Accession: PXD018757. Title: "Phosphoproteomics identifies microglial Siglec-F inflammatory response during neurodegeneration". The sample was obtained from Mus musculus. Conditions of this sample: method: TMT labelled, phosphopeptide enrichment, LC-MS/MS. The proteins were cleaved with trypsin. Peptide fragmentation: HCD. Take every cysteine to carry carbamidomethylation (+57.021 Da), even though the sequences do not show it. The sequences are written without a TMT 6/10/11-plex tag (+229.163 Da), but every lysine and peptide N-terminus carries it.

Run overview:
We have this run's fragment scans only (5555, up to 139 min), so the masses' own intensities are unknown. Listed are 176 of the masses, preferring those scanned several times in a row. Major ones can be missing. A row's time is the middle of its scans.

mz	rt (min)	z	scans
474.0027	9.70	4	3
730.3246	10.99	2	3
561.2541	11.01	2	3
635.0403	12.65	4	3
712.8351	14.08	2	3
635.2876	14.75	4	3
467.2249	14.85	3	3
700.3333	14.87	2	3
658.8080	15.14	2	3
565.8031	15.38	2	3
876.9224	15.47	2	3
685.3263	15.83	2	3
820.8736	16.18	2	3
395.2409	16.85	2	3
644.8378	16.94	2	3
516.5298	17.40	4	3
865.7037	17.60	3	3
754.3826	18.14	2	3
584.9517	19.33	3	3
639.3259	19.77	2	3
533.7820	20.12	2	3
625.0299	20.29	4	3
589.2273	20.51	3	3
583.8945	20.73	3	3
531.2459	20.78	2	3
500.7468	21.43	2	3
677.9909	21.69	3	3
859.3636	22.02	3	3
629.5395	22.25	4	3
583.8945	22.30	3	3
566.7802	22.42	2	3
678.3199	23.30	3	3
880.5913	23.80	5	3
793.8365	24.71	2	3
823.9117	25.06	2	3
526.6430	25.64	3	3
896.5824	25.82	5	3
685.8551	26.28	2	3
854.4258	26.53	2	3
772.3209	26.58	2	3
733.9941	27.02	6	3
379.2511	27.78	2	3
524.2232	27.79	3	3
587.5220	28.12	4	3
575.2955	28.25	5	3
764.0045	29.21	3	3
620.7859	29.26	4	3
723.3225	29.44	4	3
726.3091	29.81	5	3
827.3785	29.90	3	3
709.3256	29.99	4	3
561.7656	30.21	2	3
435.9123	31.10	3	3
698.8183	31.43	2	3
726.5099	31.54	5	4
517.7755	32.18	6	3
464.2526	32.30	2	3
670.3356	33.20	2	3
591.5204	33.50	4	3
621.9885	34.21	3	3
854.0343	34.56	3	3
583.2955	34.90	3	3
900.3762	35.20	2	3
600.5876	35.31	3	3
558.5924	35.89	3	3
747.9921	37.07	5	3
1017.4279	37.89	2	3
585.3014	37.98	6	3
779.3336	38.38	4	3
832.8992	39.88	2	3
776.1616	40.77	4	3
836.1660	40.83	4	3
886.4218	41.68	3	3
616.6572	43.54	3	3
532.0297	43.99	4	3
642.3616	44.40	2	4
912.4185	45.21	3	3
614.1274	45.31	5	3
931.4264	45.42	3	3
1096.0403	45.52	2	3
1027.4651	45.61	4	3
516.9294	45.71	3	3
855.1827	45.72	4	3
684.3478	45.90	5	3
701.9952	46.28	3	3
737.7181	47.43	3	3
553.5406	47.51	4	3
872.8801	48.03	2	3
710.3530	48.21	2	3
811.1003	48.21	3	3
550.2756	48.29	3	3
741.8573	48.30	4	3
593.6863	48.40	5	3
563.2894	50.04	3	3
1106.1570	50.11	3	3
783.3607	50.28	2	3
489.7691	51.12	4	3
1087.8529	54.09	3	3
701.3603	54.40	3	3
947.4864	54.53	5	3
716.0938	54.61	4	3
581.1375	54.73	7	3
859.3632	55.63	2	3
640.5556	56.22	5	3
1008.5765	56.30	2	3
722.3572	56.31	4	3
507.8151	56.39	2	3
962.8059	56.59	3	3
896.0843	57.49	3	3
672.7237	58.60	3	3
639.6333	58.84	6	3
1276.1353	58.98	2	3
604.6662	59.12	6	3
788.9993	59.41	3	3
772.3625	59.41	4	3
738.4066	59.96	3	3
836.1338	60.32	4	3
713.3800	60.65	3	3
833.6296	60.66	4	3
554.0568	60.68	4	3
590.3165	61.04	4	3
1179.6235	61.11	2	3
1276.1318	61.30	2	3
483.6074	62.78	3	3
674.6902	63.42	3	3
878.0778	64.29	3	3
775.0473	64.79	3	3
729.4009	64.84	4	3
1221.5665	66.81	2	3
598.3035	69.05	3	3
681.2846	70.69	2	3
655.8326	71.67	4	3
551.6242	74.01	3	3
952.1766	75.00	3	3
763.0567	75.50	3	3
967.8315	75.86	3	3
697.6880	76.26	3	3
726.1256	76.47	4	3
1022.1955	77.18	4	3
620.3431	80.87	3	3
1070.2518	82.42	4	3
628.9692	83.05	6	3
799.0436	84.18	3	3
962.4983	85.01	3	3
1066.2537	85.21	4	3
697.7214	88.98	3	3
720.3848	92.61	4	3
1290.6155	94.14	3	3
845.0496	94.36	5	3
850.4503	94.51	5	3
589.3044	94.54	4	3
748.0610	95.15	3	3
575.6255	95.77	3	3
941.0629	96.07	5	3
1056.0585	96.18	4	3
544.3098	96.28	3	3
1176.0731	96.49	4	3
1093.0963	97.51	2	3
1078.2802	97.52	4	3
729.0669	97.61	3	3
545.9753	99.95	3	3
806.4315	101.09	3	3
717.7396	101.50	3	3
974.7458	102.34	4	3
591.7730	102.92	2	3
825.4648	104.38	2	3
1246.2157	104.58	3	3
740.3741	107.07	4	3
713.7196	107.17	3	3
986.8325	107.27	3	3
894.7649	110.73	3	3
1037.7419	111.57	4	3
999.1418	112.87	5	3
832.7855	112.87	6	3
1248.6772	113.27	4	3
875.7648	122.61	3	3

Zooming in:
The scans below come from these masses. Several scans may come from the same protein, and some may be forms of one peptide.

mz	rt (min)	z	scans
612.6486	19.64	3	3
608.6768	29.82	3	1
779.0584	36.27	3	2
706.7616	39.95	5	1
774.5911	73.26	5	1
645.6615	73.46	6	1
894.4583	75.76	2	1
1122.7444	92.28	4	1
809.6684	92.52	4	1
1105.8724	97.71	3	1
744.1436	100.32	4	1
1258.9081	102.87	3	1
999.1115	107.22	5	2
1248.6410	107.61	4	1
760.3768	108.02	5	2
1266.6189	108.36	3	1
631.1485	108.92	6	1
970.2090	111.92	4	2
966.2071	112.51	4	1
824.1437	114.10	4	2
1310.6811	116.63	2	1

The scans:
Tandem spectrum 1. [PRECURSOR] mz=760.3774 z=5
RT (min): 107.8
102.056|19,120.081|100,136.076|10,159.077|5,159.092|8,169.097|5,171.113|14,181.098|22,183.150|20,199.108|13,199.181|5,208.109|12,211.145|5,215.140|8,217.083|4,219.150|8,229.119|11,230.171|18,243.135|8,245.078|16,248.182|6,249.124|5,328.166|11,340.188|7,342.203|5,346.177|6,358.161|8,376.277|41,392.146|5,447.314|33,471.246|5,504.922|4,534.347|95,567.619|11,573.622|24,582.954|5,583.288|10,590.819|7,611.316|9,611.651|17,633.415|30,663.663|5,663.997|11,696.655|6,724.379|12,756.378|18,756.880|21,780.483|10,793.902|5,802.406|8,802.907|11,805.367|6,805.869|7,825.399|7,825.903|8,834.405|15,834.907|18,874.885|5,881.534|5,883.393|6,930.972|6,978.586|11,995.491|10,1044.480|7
Likeliest peptide: M[Oxidation]KESETFS[Phospho]DSS[Phospho]PIEIIDEFPTFVSAK
Certainty: low
Runners-up: M[Oxidation]KESETFS[Phospho]DS[Phospho]SPIEIIDEFPTFVSAK [very low]; M[Oxidation]KESET[Phospho]FSDSS[Phospho]PIEIIDEFPTFVSAK [very low]; M[Oxidation]KES[Phospho]ETFSDSS[Phospho]PIEIIDEFPTFVSAK [very low]
Peaks accounted for, taking the likeliest candidate: imm(E) (102.056), imm(F) (120.081), internal-SA (159.077), internal-PT-28 (171.113), internal-PT-18 (181.098), internal-PI-28 (183.150), internal-PT (199.108), internal-PI (211.145), internal-IE-28 (215.140), internal-ES (217.083), internal-ID (229.119), tag ion (230.171), internal-IE (243.135), internal-DE (245.078), internal-TF (249.124), internal-FPT-18 (328.166), internal-PIE (340.188), internal-IID (342.203), internal-FPT (346.177), internal-IDE (358.161), y1 (376.277), internal-DEF (392.146), y2 (447.314), internal-EIID (471.246), y3 (534.347), b6^2+ (590.819), y4 (633.415), b9-98^2+ (756.378), b9-98^2+ iso1 (756.880), y5 (780.483), b9^2+ (805.367), b9^2+ iso1 (805.869), y6 (881.534), b11-98^2+ (883.393), y7 (978.586)

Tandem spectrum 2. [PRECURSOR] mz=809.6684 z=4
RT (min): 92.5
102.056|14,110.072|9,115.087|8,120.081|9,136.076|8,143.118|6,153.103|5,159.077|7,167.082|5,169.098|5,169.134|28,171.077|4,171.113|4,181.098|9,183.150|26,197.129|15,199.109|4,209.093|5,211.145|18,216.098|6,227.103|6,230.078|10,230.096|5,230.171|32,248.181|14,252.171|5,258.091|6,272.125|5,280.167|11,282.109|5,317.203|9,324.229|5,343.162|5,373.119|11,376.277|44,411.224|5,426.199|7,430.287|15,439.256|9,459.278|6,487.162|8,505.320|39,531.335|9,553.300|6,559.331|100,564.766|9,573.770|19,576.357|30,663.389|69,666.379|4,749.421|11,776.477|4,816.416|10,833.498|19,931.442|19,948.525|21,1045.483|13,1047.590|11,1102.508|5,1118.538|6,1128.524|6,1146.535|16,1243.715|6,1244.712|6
Likeliest peptide: SLEPCDNTPIIDNIT[Phospho]PVVDGISAEK
Certainty: high
Peaks accounted for: imm(E) (102.056), internal-GI-28 (143.118), internal-SA (159.077), internal-PV-28 (169.134), internal-GI (171.113), internal-TP-18 (181.098), internal-PI-28 (183.150), internal-PV (197.129), internal-TP (199.109), internal-EP-18 (209.093), internal-PI (211.145), internal-NT (216.098), internal-EP (227.103), internal-DN (230.078), internal-PC-28 (230.096), tag ion (230.171), internal-PC (258.091), internal-VDG (272.125), y3-17^2+ (280.167), b1 (317.203), internal-PII (324.229), internal-IDN (343.162), internal-PCD (373.119), y1 (376.277), internal-PVVD (411.224), b2 (430.287), internal-PIID (439.256), internal-PCDN (487.162), y2 (505.320), a3 (531.335), internal-PIIDN (553.300), b3 (559.331), y3 (576.357), y4 (663.389), internal-PIIDNI (666.379), y5 (776.477), b5 (816.416), y6 (833.498), b6 (931.442), y7 (948.525), b7 (1045.483), y8 (1047.590), a8 (1118.538), b8-18 (1128.524), b8 (1146.535), y10 (1243.715), y10 iso1 (1244.712)

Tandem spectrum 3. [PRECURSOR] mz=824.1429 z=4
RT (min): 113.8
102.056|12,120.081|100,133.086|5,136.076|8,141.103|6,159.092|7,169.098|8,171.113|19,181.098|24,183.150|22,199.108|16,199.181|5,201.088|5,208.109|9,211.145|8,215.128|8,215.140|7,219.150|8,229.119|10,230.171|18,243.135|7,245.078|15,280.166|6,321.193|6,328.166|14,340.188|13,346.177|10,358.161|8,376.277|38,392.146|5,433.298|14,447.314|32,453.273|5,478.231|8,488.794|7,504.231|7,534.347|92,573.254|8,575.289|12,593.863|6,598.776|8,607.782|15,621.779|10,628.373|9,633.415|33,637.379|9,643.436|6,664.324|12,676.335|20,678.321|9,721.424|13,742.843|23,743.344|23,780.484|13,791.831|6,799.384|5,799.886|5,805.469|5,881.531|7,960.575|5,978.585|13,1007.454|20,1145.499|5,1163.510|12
Likeliest peptide: ESETFS[Phospho]DSS[Phospho]PIEIIDEFPTFVSAK
Certainty: medium
Runners-up: ESETFS[Phospho]DS[Phospho]SPIEIIDEFPTFVSAK [very low]
Peaks accounted for, taking the likeliest candidate: imm(E) (102.056), imm(F) (120.081), internal-PT-28 (171.113), internal-PT-18 (181.098), internal-PI-28 (183.150), internal-PT (199.108), internal-PI (211.145), internal-IE-28 (215.140), internal-ID (229.119), tag ion (230.171), internal-IE (243.135), internal-DE (245.078), internal-FPT-18 (328.166), internal-PIE (340.188), internal-FPT (346.177), internal-IDE (358.161), y1 (376.277), internal-DEF (392.146), y2 (447.314), internal-PIEI (453.273), y3 (534.347), b3 (575.289), y4 (633.415), b4 (676.335), y5 (780.484), y6 (881.531), y7-18 (960.575), y7 (978.585), b7-98 (1007.454)

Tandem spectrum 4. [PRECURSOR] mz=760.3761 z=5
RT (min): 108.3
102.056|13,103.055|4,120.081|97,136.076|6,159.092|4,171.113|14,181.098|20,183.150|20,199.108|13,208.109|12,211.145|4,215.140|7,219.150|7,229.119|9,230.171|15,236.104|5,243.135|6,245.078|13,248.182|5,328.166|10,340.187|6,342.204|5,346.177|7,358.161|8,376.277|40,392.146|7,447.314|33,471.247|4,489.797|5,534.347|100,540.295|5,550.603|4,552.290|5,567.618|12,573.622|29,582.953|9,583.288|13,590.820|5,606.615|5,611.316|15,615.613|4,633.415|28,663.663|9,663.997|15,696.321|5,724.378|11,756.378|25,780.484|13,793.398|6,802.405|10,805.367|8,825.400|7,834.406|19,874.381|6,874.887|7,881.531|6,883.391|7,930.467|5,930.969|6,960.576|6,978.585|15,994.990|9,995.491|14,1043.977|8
Likeliest peptide: M[Oxidation]KESETFS[Phospho]DSS[Phospho]PIEIIDEFPTFVSAK
Certainty: low
Runners-up: M[Oxidation]KESETFS[Phospho]DS[Phospho]SPIEIIDEFPTFVSAK [very low]; M[Oxidation]KESET[Phospho]FSDSS[Phospho]PIEIIDEFPTFVSAK [very low]
Peaks accounted for, taking the likeliest candidate: imm(E) (102.056), imm(F) (120.081), internal-PT-28 (171.113), internal-PT-18 (181.098), internal-PI-28 (183.150), internal-PT (199.108), internal-PI (211.145), internal-IE-28 (215.140), internal-ID (229.119), tag ion (230.171), internal-IE (243.135), internal-DE (245.078), internal-FPT-18 (328.166), internal-PIE (340.187), internal-IID (342.204), internal-FPT (346.177), internal-IDE (358.161), y1 (376.277), internal-DEF (392.146), y2 (447.314), internal-EIID (471.247), y7^2+ (489.797), y3 (534.347), b5^2+ (540.295), b6^2+ (590.820), y4 (633.415), b9-98^2+ (756.378), y5 (780.484), b9^2+ (805.367), y6 (881.531), b11-98^2+ (883.391), y7-18 (960.576), y7 (978.585)

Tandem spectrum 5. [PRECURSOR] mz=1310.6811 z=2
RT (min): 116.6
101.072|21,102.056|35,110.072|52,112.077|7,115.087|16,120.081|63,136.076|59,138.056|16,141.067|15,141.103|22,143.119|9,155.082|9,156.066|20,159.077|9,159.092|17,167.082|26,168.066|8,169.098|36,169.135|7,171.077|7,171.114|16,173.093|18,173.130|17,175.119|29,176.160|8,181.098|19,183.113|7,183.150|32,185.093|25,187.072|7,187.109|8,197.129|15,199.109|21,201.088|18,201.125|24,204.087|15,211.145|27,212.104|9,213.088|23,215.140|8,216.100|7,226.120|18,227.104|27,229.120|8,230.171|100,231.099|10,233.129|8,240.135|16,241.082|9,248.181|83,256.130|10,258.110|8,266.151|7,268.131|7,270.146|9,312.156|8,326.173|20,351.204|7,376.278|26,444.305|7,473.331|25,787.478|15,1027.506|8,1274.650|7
Likeliest peptide: unidentified

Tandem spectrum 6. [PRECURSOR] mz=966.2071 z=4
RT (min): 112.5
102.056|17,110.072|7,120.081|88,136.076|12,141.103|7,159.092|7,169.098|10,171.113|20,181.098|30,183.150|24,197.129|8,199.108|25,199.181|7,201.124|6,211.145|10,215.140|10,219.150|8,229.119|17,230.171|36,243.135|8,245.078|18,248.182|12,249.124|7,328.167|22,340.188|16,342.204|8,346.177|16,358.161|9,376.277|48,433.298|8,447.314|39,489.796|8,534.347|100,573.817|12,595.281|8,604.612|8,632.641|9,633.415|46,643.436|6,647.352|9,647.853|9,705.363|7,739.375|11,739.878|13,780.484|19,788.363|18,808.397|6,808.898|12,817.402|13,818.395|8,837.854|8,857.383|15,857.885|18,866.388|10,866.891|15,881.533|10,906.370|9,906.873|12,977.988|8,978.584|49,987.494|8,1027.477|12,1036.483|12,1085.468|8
Likeliest peptide: MKES[Phospho]ETFS[Phospho]DSS[Phospho]PIEIIDEFPTFVSAK
Certainty: very low
Runners-up: MKESET[Phospho]FS[Phospho]DSS[Phospho]PIEIIDEFPTFVSAK [very low]; MKES[Phospho]ETFS[Phospho]DS[Phospho]SPIEIIDEFPTFVSAK [very low]; MKES[Phospho]ETFSDS[Phospho]S[Phospho]PIEIIDEFPTFVSAK [very low]
Peaks accounted for, taking the likeliest candidate: imm(E) (102.056), imm(F) (120.081), internal-PT-28 (171.113), internal-PT-18 (181.098), internal-PI-28 (183.150), internal-PT (199.108), internal-ID-28 (201.124), internal-PI (211.145), internal-IE-28 (215.140), internal-ID (229.119), tag ion (230.171), internal-IE (243.135), internal-DE (245.078), internal-TF (249.124), internal-FPT-18 (328.167), internal-PIE (340.188), internal-IID (342.204), internal-FPT (346.177), internal-IDE (358.161), y1 (376.277), y2 (447.314), y7^2+ (489.796), y3 (534.347), b6-98^2+ (573.817), y4 (633.415), b7-98^2+ (647.352), b7-98^2+ iso1 (647.853), y5 (780.484), b9-98^2+ (788.363), y6 (881.533), y7 (978.584)

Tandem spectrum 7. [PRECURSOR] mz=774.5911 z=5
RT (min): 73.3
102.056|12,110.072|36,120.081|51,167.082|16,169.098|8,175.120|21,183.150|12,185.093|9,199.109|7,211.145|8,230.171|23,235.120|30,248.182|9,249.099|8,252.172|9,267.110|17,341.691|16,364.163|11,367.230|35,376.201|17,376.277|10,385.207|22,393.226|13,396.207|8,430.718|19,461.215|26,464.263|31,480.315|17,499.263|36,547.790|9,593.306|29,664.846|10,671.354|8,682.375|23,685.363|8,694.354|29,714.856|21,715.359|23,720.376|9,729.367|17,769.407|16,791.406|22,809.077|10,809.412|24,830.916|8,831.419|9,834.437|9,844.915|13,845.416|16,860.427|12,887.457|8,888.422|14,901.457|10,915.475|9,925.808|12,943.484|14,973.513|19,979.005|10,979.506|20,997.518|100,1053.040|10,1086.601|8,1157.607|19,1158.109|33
Likeliest peptide: HLSDSLDPPHEPLFAGPDRNPYLLS[Phospho]PTEAFAR
Certainty: high
Peaks accounted for: imm(E) (102.056), imm(H) (110.072), imm(F) (120.081), y1 (175.120), internal-PL-28 (183.150), internal-PT (199.109), internal-PL (211.145), tag ion (230.171), internal-PH (235.120), internal-HE-18 (249.099), internal-HE (267.110), b4^2+ (341.691), internal-PHE (364.163), b1 (367.230), y3-17 (376.201), b5^2+ (385.207), y3 (393.226), y7^2+ (396.207), y8-98^2+ (430.718), internal-PPHE (461.215), y4 (464.263), b2 (480.315), b7^2+ (499.263), b8^2+ (547.790), y5 (593.306), b10^2+ (664.846), internal-PPHEPL (671.354), b4 (682.375), y6 (694.354), b11^2+ (729.367), b5 (769.407), y7 (791.406), b20^3+ (809.077), b20^3+ iso1 (809.412), b13^2+ (834.437), y8-98 (860.427), b15^2+ (943.484), y9-98 (973.513), y18-98^2+ (979.005), b7-18 (979.506), b7 (997.518), y10-98 (1086.601), y21-98^2+ (1157.607), y21-98^2+ iso1 (1158.109)

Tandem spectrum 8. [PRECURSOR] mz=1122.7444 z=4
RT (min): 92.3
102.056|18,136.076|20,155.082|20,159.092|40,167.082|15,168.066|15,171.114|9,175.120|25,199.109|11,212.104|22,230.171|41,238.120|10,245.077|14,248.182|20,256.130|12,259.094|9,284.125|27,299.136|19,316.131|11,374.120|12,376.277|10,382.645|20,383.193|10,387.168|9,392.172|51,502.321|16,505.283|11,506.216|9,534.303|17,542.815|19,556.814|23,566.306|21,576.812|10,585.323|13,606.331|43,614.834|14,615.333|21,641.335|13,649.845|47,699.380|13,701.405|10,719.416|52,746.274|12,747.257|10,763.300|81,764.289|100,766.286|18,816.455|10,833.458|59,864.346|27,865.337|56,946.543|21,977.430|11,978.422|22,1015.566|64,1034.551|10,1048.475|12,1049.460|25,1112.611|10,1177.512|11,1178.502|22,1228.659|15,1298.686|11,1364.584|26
Likeliest peptide: TSSTINLS[Phospho]PGEVEDEEEDPNSCGPTGLWEALTPCNGCR
Certainty: fairly high
Peaks accounted for: imm(E) (102.056), imm(W) (159.092), y1 (175.120), tag ion (230.171), internal-GPT-18 (238.120), internal-GPT (256.130), internal-PGE (284.125), internal-PNS (299.136), internal-EDE (374.120), internal-PGEV (383.193), internal-WEA (387.168), y3 (392.172), b3 (505.283), y4 (506.216), b4 (606.331), b5-18 (701.405), b5 (719.416), y6-17 (746.274), y6 (763.300), b6 (833.458), y7 (864.346), b7 (946.543), y8 (977.430), b8-98 (1015.566), y9 (1048.475), b9-98 (1112.611), y10 (1177.512), b11-98 (1298.686)

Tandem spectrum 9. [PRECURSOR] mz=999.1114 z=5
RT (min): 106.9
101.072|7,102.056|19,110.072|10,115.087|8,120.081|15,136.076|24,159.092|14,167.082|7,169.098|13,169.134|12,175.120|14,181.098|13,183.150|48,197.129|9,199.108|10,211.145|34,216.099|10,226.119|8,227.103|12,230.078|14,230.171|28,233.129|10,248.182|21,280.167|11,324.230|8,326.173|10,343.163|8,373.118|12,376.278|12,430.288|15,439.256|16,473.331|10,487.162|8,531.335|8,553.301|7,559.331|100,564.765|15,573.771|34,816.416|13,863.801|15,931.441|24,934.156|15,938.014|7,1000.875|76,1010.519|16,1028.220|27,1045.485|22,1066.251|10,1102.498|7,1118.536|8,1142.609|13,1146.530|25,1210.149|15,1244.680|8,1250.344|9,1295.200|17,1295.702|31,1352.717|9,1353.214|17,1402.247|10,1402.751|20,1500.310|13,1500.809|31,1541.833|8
Relative to scan 2, this peptide measures about 1755.88 Da heavier. Recurring here: scan 2's b2, b3, b5, b6, b7 and b8.
Likeliest peptide: SLEPCDNTPIIDNIT[Phospho]PVVDGISAEKEKYDEEITSLYR
Certainty: fairly high
Peaks accounted for: imm(E) (102.056), imm(Y) (136.076), y1 (175.120), tag ion (230.171), internal-PII (324.230), internal-IDN (343.163), internal-PCD (373.118), b2 (430.288), internal-PIID (439.256), internal-PCDN (487.162), a3 (531.335), internal-PIIDN (553.301), b3 (559.331), b5 (816.416), y18^3+ (863.801), b6 (931.441), y8 (1010.519), b7 (1045.485), a8 (1118.536), b8 (1146.530), y16^2+ (1210.149), y18^2+ (1295.200), y18^2+ iso1 (1295.702), y19^2+ (1352.717), y19^2+ iso1 (1353.214), y20^2+ (1402.247), y20^2+ iso1 (1402.751), y22^2+ (1500.310), y22^2+ iso1 (1500.809), y23-98^2+ (1541.833)

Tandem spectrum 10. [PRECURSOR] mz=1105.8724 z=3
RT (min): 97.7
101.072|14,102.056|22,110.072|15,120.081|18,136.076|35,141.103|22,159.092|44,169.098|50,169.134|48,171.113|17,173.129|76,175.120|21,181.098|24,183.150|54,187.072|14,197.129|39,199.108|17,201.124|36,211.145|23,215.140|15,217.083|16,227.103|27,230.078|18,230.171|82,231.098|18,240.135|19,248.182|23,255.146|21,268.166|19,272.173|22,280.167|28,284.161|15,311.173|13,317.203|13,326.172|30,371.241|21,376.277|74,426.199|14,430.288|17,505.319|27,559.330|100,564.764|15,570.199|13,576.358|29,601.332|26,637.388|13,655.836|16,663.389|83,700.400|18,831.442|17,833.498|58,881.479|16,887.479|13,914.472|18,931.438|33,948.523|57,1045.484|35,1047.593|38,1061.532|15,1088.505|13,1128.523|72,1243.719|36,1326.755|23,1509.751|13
Relative to scan 2, this peptide measures about 79.95 Da heavier. The peaks in common include scan 2's y1, y2, y3, y4, y6, y7, y8 and y10.
Likeliest peptide: SLEPCDNT[Phospho]PIIDNIT[Phospho]PVVDGISAEK
Certainty: high
Peaks accounted for: imm(E) (102.056), tag ion (230.171), y3-17^2+ (280.167), b1 (317.203), y1 (376.277), b2 (430.288), y2 (505.319), b3 (559.330), y3 (576.358), y4 (663.389), y6 (833.498), b6 (931.438), y7 (948.523), b7 (1045.484), y8 (1047.593), b8-98 (1128.523), y10 (1243.719), y11-98 (1326.755)

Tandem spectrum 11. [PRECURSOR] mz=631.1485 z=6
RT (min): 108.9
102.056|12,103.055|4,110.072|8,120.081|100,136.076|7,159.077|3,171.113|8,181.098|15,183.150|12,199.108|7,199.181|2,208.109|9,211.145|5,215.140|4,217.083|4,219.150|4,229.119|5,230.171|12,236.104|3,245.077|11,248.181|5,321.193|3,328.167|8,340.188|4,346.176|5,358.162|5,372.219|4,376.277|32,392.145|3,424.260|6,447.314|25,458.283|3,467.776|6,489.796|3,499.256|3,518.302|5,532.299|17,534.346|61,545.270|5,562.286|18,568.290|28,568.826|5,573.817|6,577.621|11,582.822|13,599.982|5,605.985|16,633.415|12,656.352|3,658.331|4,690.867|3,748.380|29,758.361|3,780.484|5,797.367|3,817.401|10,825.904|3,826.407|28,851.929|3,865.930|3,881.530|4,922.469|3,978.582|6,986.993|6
Likeliest peptide: MKESETFS[Phospho]DSS[Phospho]PIEIIDEFPTFVSAK
Certainty: low
Runners-up: MKESET[Phospho]FSDSS[Phospho]PIEIIDEFPTFVSAK [very low]; MKESETFS[Phospho]DS[Phospho]SPIEIIDEFPTFVSAK [very low]
Peaks accounted for, taking the likeliest candidate: imm(E) (102.056), imm(F) (120.081), internal-SA (159.077), internal-PT-28 (171.113), internal-PT-18 (181.098), internal-PI-28 (183.150), internal-PT (199.108), internal-PI (211.145), internal-ES (217.083), internal-ID (229.119), tag ion (230.171), internal-DE (245.077), internal-FPT-18 (328.167), internal-PIE (340.188), internal-FPT (346.176), internal-IDE (358.162), y1 (376.277), internal-DEF (392.145), b3^2+ (424.260), y2 (447.314), b4^2+ (467.776), y7^2+ (489.796), b5^2+ (532.299), y3 (534.346), b6-18^2+ (573.817), b6^2+ (582.822), y4 (633.415), b7^2+ (656.352), b8-98^2+ (690.867), b9-98^2+ (748.380), y5 (780.484), b9^2+ (797.367), y6 (881.530), y7 (978.582)

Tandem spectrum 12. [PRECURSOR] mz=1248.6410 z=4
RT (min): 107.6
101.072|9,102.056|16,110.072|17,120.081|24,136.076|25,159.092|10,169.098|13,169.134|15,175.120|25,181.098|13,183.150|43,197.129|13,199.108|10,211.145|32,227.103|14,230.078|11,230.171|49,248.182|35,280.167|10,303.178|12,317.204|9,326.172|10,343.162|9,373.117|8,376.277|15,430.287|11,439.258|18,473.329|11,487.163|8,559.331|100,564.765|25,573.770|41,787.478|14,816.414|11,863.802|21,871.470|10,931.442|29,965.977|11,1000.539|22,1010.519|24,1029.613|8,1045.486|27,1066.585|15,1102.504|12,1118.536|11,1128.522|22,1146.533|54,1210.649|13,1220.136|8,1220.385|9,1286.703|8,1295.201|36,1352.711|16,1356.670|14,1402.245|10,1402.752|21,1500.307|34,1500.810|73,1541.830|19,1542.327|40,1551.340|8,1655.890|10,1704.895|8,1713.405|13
The same neutral mass as scan 9, at another charge. Shared peaks include that scan's b8, y1, y8, y18^2+, y18^3+, y19^2+, y20^2+ and y22^2+.
Likeliest peptide: SLEPCDNTPIIDNIT[Phospho]PVVDGISAEKEKYDEEITSLYR
Certainty: fairly high
Peaks accounted for: imm(E) (102.056), imm(Y) (136.076), internal-PV-28 (169.134), y1 (175.120), internal-TP-18 (181.098), internal-PI-28 (183.150), internal-PV (197.129), internal-TP (199.108), internal-PI (211.145), internal-EP (227.103), internal-DN (230.078), tag ion (230.171), b1 (317.204), internal-IDN (343.162), internal-PCD (373.117), b2 (430.287), internal-PIID (439.258), internal-PCDN (487.163), b3 (559.331), b5 (816.414), y18^3+ (863.802), b6 (931.442), y22^3+ (1000.539), y8 (1010.519), b7 (1045.486), y13^2+ (1066.585), a8 (1118.536), b8-18 (1128.522), b8 (1146.533), y18^2+ (1295.201), y19^2+ (1352.711), b10 (1356.670), y20^2+ (1402.245), y20^2+ iso1 (1402.752), y22^2+ (1500.307), y22^2+ iso1 (1500.810), y23-98^2+ (1541.830), y23-98^2+ iso1 (1542.327)

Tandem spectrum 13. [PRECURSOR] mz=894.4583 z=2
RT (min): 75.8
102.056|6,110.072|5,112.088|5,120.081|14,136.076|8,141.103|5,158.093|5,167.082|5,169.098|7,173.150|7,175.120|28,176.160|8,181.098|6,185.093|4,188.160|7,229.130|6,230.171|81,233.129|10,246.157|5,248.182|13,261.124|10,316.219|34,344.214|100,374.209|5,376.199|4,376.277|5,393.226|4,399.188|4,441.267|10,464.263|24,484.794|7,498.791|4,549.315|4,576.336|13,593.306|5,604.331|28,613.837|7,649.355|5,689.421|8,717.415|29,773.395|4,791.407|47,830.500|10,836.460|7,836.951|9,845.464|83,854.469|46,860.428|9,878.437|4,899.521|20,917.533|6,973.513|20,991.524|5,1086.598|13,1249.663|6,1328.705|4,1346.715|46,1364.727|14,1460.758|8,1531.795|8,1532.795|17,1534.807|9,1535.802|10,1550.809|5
Relative to scan 7, the neutral mass is about 2081.02 Da lighter. The peaks in common include scan 7's y1, y3, y4, y5 and y7.
Likeliest peptide: NPYLLS[Phospho]PTEAFAR
Certainty: high
Peaks accounted for: imm(E) (102.056), imm(R-17) (112.088), imm(F) (120.081), imm(Y) (136.076), y1-17 (158.093), y1 (175.120), y2-17 (229.130), tag ion (230.171), internal-PY-28 (233.129), y2 (246.157), internal-PY (261.124), a1 (316.219), b1 (344.214), internal-PYL (374.209), y3-17 (376.199), y3 (393.226), internal-PTEA (399.188), b2 (441.267), y4 (464.263), a3 (576.336), y5 (593.306), b3 (604.331), a4 (689.421), b4 (717.415), y7-18 (773.395), y7 (791.407), b5 (830.500), parent-98^2+ (845.464), y8-98 (860.428), b6-98 (899.521), y9-98 (973.513), y10-98 (1086.598), y11-98 (1249.663), y12-98 (1346.715)

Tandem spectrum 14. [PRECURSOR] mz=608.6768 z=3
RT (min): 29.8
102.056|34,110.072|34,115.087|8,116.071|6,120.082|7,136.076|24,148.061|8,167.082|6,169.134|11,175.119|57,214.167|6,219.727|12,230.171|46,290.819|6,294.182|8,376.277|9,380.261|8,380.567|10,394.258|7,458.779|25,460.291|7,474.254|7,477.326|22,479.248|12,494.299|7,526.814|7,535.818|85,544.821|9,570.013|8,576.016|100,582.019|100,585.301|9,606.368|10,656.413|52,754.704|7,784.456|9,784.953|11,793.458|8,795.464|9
Likeliest peptide: KAEEAT[Phospho]PVTALR
Certainty: high
Peaks accounted for: imm(E) (102.056), y1 (175.119), tag ion (230.171), b3^2+ (394.258), b4^2+ (458.779), y4 (460.291), b5^2+ (494.299), b6-98^2+ (535.818), parent-98^3+ (576.016), y6 (656.413)

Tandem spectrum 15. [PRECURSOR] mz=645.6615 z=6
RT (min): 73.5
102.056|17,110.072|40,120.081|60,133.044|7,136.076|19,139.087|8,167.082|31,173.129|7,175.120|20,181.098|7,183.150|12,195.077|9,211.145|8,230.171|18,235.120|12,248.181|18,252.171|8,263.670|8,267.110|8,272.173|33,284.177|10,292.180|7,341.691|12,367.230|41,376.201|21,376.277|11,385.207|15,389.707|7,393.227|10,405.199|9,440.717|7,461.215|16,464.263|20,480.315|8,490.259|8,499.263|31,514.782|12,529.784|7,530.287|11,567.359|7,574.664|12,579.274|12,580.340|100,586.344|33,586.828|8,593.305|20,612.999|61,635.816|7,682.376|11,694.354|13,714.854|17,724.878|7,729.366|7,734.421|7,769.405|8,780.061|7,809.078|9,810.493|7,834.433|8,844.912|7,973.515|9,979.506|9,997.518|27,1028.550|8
Same neutral mass as scan 7, at another charge and at about the same time. Shared peaks include scan 7's b11^2+, b13^2+, b20^3+, y1, y3, y4, y5 and y6.
Likeliest peptide: HLSDSLDPPHEPLFAGPDRNPYLLS[Phospho]PTEAFAR
Certainty: medium
Runners-up: HLSDSLDPPHEPLFAGPDRNPY[Phospho]LLSPTEAFAR [very low]
Peaks accounted for, taking the likeliest candidate: imm(E) (102.056), imm(H) (110.072), imm(F) (120.081), imm(Y) (136.076), y1 (175.120), internal-PL-28 (183.150), internal-PL (211.145), tag ion (230.171), internal-PH (235.120), internal-HE (267.110), b3^2+ (284.177), b4^2+ (341.691), b1 (367.230), y3-17 (376.201), b5^2+ (385.207), y3 (393.227), internal-PPHE (461.215), y4 (464.263), b2 (480.315), b7-18^2+ (490.259), b7^2+ (499.263), y5 (593.305), b4 (682.376), y6 (694.354), b11^2+ (729.366), b5 (769.405), b20^3+ (809.078), b13^2+ (834.433), y9-98 (973.515), b7-18 (979.506), b7 (997.518)

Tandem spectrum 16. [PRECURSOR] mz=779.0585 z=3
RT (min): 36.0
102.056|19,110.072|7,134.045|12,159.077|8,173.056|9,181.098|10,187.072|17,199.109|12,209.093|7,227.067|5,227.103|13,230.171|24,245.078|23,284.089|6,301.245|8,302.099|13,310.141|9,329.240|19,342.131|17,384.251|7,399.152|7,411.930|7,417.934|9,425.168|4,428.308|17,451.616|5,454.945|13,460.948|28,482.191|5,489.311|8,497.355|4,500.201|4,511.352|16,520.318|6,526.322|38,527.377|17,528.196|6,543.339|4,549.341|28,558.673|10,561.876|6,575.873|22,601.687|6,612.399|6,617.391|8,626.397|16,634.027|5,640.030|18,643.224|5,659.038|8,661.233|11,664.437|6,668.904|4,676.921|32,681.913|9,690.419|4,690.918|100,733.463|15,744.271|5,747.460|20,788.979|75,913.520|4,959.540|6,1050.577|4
Likeliest peptide: VVVHKETEIT[Phospho]PEDGED
Certainty: high
Peaks accounted for: imm(E) (102.056), imm(H) (110.072), y1 (134.045), internal-GE-28 (159.077), internal-DG (173.056), internal-GE (187.072), internal-PE-28 (199.109), internal-PE-18 (209.093), internal-PE (227.103), tag ion (230.171), y2-18 (245.078), a1 (301.245), y3-18 (302.099), b1 (329.240), internal-PED (342.131), internal-PEDG (399.152), b2 (428.308), b5^2+ (511.352), b3 (527.377), internal-PEDGE (528.196), b6^2+ (575.873), b7-18^2+ (617.391), b7^2+ (626.397), y6-18 (643.224), y6 (661.233), b4 (664.437), b8-18^2+ (681.913), b8^2+ (690.918), y7-98 (744.271), b9^2+ (747.460), b10-98^2+ (788.979), b13-98^2+ (959.540)

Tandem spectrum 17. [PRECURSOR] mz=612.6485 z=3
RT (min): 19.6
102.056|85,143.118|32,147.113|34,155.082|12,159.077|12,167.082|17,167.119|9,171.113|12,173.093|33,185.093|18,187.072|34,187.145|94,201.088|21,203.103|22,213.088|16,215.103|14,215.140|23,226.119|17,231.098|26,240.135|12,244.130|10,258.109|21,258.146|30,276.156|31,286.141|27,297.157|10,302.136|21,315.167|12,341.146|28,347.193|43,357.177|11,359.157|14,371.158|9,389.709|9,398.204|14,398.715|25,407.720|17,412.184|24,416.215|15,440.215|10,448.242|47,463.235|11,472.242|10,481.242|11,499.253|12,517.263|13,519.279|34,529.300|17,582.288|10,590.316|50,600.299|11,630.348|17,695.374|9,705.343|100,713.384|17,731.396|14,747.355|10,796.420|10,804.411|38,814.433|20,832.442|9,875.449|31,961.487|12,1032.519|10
Likeliest peptide: no reliable match

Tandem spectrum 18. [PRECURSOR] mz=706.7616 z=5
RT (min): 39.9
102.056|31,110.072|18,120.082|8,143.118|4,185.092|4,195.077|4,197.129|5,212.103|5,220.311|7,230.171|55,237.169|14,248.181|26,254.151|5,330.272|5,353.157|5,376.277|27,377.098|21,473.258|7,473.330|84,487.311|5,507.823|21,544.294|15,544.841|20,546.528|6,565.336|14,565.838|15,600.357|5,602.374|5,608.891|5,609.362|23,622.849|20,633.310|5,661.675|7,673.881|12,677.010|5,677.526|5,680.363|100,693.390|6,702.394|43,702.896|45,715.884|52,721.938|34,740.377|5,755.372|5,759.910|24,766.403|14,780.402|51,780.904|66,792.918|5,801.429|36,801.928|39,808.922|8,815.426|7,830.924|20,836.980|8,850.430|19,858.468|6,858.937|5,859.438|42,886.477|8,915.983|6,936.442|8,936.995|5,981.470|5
Likeliest peptide: DQALKDDDAETGLT[Phospho]DGEEKEEPK
Certainty: high
Peaks accounted for: imm(E) (102.056), tag ion (230.171), y2^2+ (237.169), y1 (376.277), b2 (473.258), y2 (473.330), internal-EK (487.311), b5^2+ (507.823), b3 (544.294), y5^2+ (544.841), b6^2+ (565.336), b6^2+ iso1 (565.838), y6-18^2+ (600.357), y3 (602.374), y6^2+ (609.362), b7^2+ (622.849), y7^2+ (673.881), b8^2+ (680.363), y8-18^2+ (693.390), y8^2+ (702.394), y8^2+ iso1 (702.896), b9^2+ (715.884), y9^2+ (759.910), b10^2+ (780.402), b10^2+ iso1 (780.904), y10-98^2+ (801.429), y10-98^2+ iso1 (801.928), b11^2+ (830.924), b12-18^2+ (850.430), b12^2+ (859.438), y12-98^2+ (886.477), b13^2+ (915.983), y13-98^2+ (936.995)

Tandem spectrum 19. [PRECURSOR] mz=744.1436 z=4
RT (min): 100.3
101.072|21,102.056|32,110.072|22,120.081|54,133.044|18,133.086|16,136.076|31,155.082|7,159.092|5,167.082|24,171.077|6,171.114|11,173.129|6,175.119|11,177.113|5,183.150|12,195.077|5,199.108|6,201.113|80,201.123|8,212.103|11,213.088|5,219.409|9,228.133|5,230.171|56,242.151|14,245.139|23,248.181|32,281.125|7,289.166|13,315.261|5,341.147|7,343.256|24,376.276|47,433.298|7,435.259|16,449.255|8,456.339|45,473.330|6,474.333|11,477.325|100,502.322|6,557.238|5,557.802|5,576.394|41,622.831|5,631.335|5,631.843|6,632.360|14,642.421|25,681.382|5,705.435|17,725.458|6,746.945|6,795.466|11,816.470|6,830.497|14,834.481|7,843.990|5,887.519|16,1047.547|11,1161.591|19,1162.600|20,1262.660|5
Likeliest peptide: IIWTSGCGGLQLVFS[Phospho]PNEEVTK
Certainty: high
Peaks accounted for: imm(Q) (101.072), imm(E) (102.056), imm(F) (120.081), imm(C(cam)) (133.044), imm(W) (159.092), internal-GL (171.114), internal-VT-28 (173.129), internal-VT (201.123), internal-PN (212.103), internal-GGL (228.133), tag ion (230.171), internal-LQ (242.151), a1 (315.261), internal-PNE (341.147), b1 (343.256), y1 (376.276), b2 (456.339), y2 (477.325), y8-98^2+ (557.802), y3 (576.394), y9-98^2+ (631.335), b3 (642.421), y4 (705.435), b4-18 (725.458), y5-18 (816.470), b5 (830.497), y5 (834.481), b6 (887.519), b7 (1047.547), b9 (1161.591), b9 iso1 (1162.600)

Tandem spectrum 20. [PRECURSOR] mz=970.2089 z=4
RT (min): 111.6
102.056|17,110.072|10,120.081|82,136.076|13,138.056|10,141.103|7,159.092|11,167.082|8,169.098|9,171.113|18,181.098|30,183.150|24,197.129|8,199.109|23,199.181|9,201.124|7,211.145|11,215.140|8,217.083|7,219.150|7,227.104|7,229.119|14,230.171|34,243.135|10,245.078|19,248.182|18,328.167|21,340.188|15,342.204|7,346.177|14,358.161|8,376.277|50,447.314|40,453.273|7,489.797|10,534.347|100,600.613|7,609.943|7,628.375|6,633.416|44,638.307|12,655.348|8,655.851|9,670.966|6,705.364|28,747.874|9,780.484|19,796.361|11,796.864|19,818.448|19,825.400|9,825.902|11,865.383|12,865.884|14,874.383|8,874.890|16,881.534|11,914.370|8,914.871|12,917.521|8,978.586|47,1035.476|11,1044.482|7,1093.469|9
Likeliest peptide: M[Oxidation]KES[Phospho]ETFS[Phospho]DSS[Phospho]PIEIIDEFPTFVSAK
Certainty: very low
Runners-up: M[Oxidation]KESET[Phospho]FS[Phospho]DSS[Phospho]PIEIIDEFPTFVSAK [very low]; M[Oxidation]KES[Phospho]ETFS[Phospho]DS[Phospho]SPIEIIDEFPTFVSAK [very low]; M[Oxidation]KES[Phospho]ETFSDS[Phospho]S[Phospho]PIEIIDEFPTFVSAK [very low]
Peaks accounted for, taking the likeliest candidate: imm(E) (102.056), imm(F) (120.081), tag ion (230.171), internal-FPT-18 (328.167), internal-PIE (340.188), internal-IID (342.204), internal-FPT (346.177), internal-IDE (358.161), y1 (376.277), y2 (447.314), internal-PIEI (453.273), y7^2+ (489.797), y3 (534.347), y4 (633.416), b7-98^2+ (655.348), b7-98^2+ iso1 (655.851), y5 (780.484), b9-98^2+ (796.361), b9-98^2+ iso1 (796.864), y6 (881.534), y7 (978.586)

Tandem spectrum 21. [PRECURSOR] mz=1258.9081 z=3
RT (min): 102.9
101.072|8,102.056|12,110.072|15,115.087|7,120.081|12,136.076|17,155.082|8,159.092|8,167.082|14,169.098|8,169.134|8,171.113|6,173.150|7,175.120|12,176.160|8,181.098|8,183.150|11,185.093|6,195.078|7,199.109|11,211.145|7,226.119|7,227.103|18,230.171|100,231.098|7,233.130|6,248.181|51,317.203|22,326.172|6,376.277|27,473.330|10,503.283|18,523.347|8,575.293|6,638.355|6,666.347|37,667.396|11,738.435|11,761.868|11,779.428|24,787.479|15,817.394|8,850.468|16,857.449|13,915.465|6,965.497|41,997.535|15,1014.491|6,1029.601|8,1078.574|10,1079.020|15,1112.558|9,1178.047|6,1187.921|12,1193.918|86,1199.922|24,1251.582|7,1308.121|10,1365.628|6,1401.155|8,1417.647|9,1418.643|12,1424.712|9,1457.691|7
Likeliest peptide: SWYIADIFT[Phospho]DES[Phospho]EDEKDDCVAGSFK
Certainty: high
Peaks accounted for: imm(E) (102.056), imm(F) (120.081), imm(Y) (136.076), imm(W) (159.092), tag ion (230.171), b1 (317.203), y1 (376.277), b2 (503.283), y2 (523.347), a3 (638.355), b3 (666.347), y4 (667.396), y5 (738.435), b4 (779.428), b5 (850.468), y11^2+ (857.449), b6 (965.497), y7 (997.535), b7 (1078.574), y8 (1112.558)

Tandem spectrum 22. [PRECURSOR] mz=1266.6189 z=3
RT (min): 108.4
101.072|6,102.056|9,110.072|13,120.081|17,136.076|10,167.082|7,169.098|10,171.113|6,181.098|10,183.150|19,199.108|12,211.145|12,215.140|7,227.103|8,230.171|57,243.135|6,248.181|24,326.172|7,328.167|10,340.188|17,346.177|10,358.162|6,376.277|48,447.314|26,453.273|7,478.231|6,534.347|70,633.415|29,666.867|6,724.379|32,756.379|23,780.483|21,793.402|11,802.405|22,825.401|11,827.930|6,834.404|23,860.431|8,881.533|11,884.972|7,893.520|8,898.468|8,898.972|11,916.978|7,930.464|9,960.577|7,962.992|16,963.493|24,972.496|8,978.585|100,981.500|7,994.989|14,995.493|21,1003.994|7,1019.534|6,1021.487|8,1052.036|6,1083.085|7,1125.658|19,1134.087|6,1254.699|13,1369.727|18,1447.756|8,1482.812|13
Likeliest peptide: M[Oxidation]KESET[Phospho]FSDSS[Phospho]PIEIIDEFPTFVSAK
Certainty: very low
Runners-up: M[Oxidation]KESETFS[Phospho]DSS[Phospho]PIEIIDEFPTFVSAK [very low]; M[Oxidation]KES[Phospho]ETFSDSS[Phospho]PIEIIDEFPTFVSAK [very low]; M[Oxidation]KESET[Phospho]FSDS[Phospho]SPIEIIDEFPTFVSAK [very low]
Peaks accounted for, taking the likeliest candidate: imm(E) (102.056), imm(F) (120.081), internal-PT-28 (171.113), internal-PT-18 (181.098), internal-PI-28 (183.150), internal-PT (199.108), internal-PI (211.145), internal-IE-28 (215.140), tag ion (230.171), internal-IE (243.135), internal-FPT-18 (328.167), internal-PIE (340.188), internal-FPT (346.177), internal-IDE (358.162), y1 (376.277), y2 (447.314), internal-PIEI (453.273), y3 (534.347), y4 (633.415), b9-98^2+ (756.379), y5 (780.483), y6 (881.533), y7-18 (960.577), y7 (978.585), y8 (1125.658), y9 (1254.699), y10 (1369.727), y11 (1482.812)

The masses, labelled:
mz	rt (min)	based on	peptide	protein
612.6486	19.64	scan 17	unlabelled	-
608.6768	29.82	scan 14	KAEEAT[Phospho]PVTALR	Epb41l3
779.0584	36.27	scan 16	VVVHKETEIT[Phospho]PEDGED	Epb41l3
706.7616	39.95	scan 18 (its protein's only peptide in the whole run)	DQALKDDDAETGLT[Phospho]DGEEKEEPK	Syt1 (rests on one peptide)
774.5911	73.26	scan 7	HLSDSLDPPHEPLFAGPDRNPYLLS[Phospho]PTEAFAR	Dlgap4
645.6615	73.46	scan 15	HLSDSLDPPHEPLFAGPDRNPYLLS[Phospho]PTEAFAR (site uncertain)	Dlgap4
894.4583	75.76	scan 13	NPYLLS[Phospho]PTEAFAR	Dlgap4
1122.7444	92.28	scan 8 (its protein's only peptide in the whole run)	TSSTINLS[Phospho]PGEVEDEEEDPNSCGPTGLWEALTPCNGCR	Anks1b (rests on one peptide)
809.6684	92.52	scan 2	SLEPCDNTPIIDNIT[Phospho]PVVDGISAEK	Kif5c
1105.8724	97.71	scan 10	SLEPCDNT[Phospho]PIIDNIT[Phospho]PVVDGISAEK	Kif5c
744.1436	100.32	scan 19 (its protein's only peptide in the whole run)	IIWTSGCGGLQLVFS[Phospho]PNEEVTK	Usp9x (rests on one peptide)
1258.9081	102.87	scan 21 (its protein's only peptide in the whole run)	SWYIADIFT[Phospho]DES[Phospho]EDEKDDCVAGSFK	Ankrd11 (rests on one peptide)
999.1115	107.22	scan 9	SLEPCDNTPIIDNIT[Phospho]PVVDGISAEKEKYDEEITSLYR	Kif5c
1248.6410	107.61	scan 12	SLEPCDNTPIIDNIT[Phospho]PVVDGISAEKEKYDEEITSLYR	Kif5c
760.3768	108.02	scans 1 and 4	M[Oxidation]KESETFS[Phospho]DSS[Phospho]PIEIIDEFPTFVSAK (site uncertain)	Rtn4
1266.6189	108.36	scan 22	M[Oxidation]KESET[Phospho]FSDSS[Phospho]PIEIIDEFPTFVSAK (only a guess)	Rtn4, if the peptide is right
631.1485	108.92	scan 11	MKESETFS[Phospho]DSS[Phospho]PIEIIDEFPTFVSAK (site uncertain)	Rtn4
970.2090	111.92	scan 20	M[Oxidation]KES[Phospho]ETFS[Phospho]DSS[Phospho]PIEIIDEFPTFVSAK (only a guess)	Rtn4, if the peptide is right
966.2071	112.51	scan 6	MKES[Phospho]ETFS[Phospho]DSS[Phospho]PIEIIDEFPTFVSAK (only a guess)	Rtn4, if the peptide is right
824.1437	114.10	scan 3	ESETFS[Phospho]DSS[Phospho]PIEIIDEFPTFVSAK (uncertain)	Rtn4, if the peptide is right
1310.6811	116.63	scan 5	unlabelled	-

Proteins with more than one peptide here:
- Scans 2, 9, 10 and 12: 2 peptides of Kinesin heavy chain isoform 5C (Kif5c, P28738). These scans cover residues 389-425 of its 956 residues.
- Scans 7, 13 and 15: 2 peptides of Disks large-associated protein 4 (Dlgap4, B1AZP2). These scans cover residues 11-42 of its 992 residues.
- Scans 14 and 16: 2 peptides of Band 4.1-like protein 3 (Epb41l3, Q9WV92). These scans cover residues 513-524 and 914-929 of its 929 residues.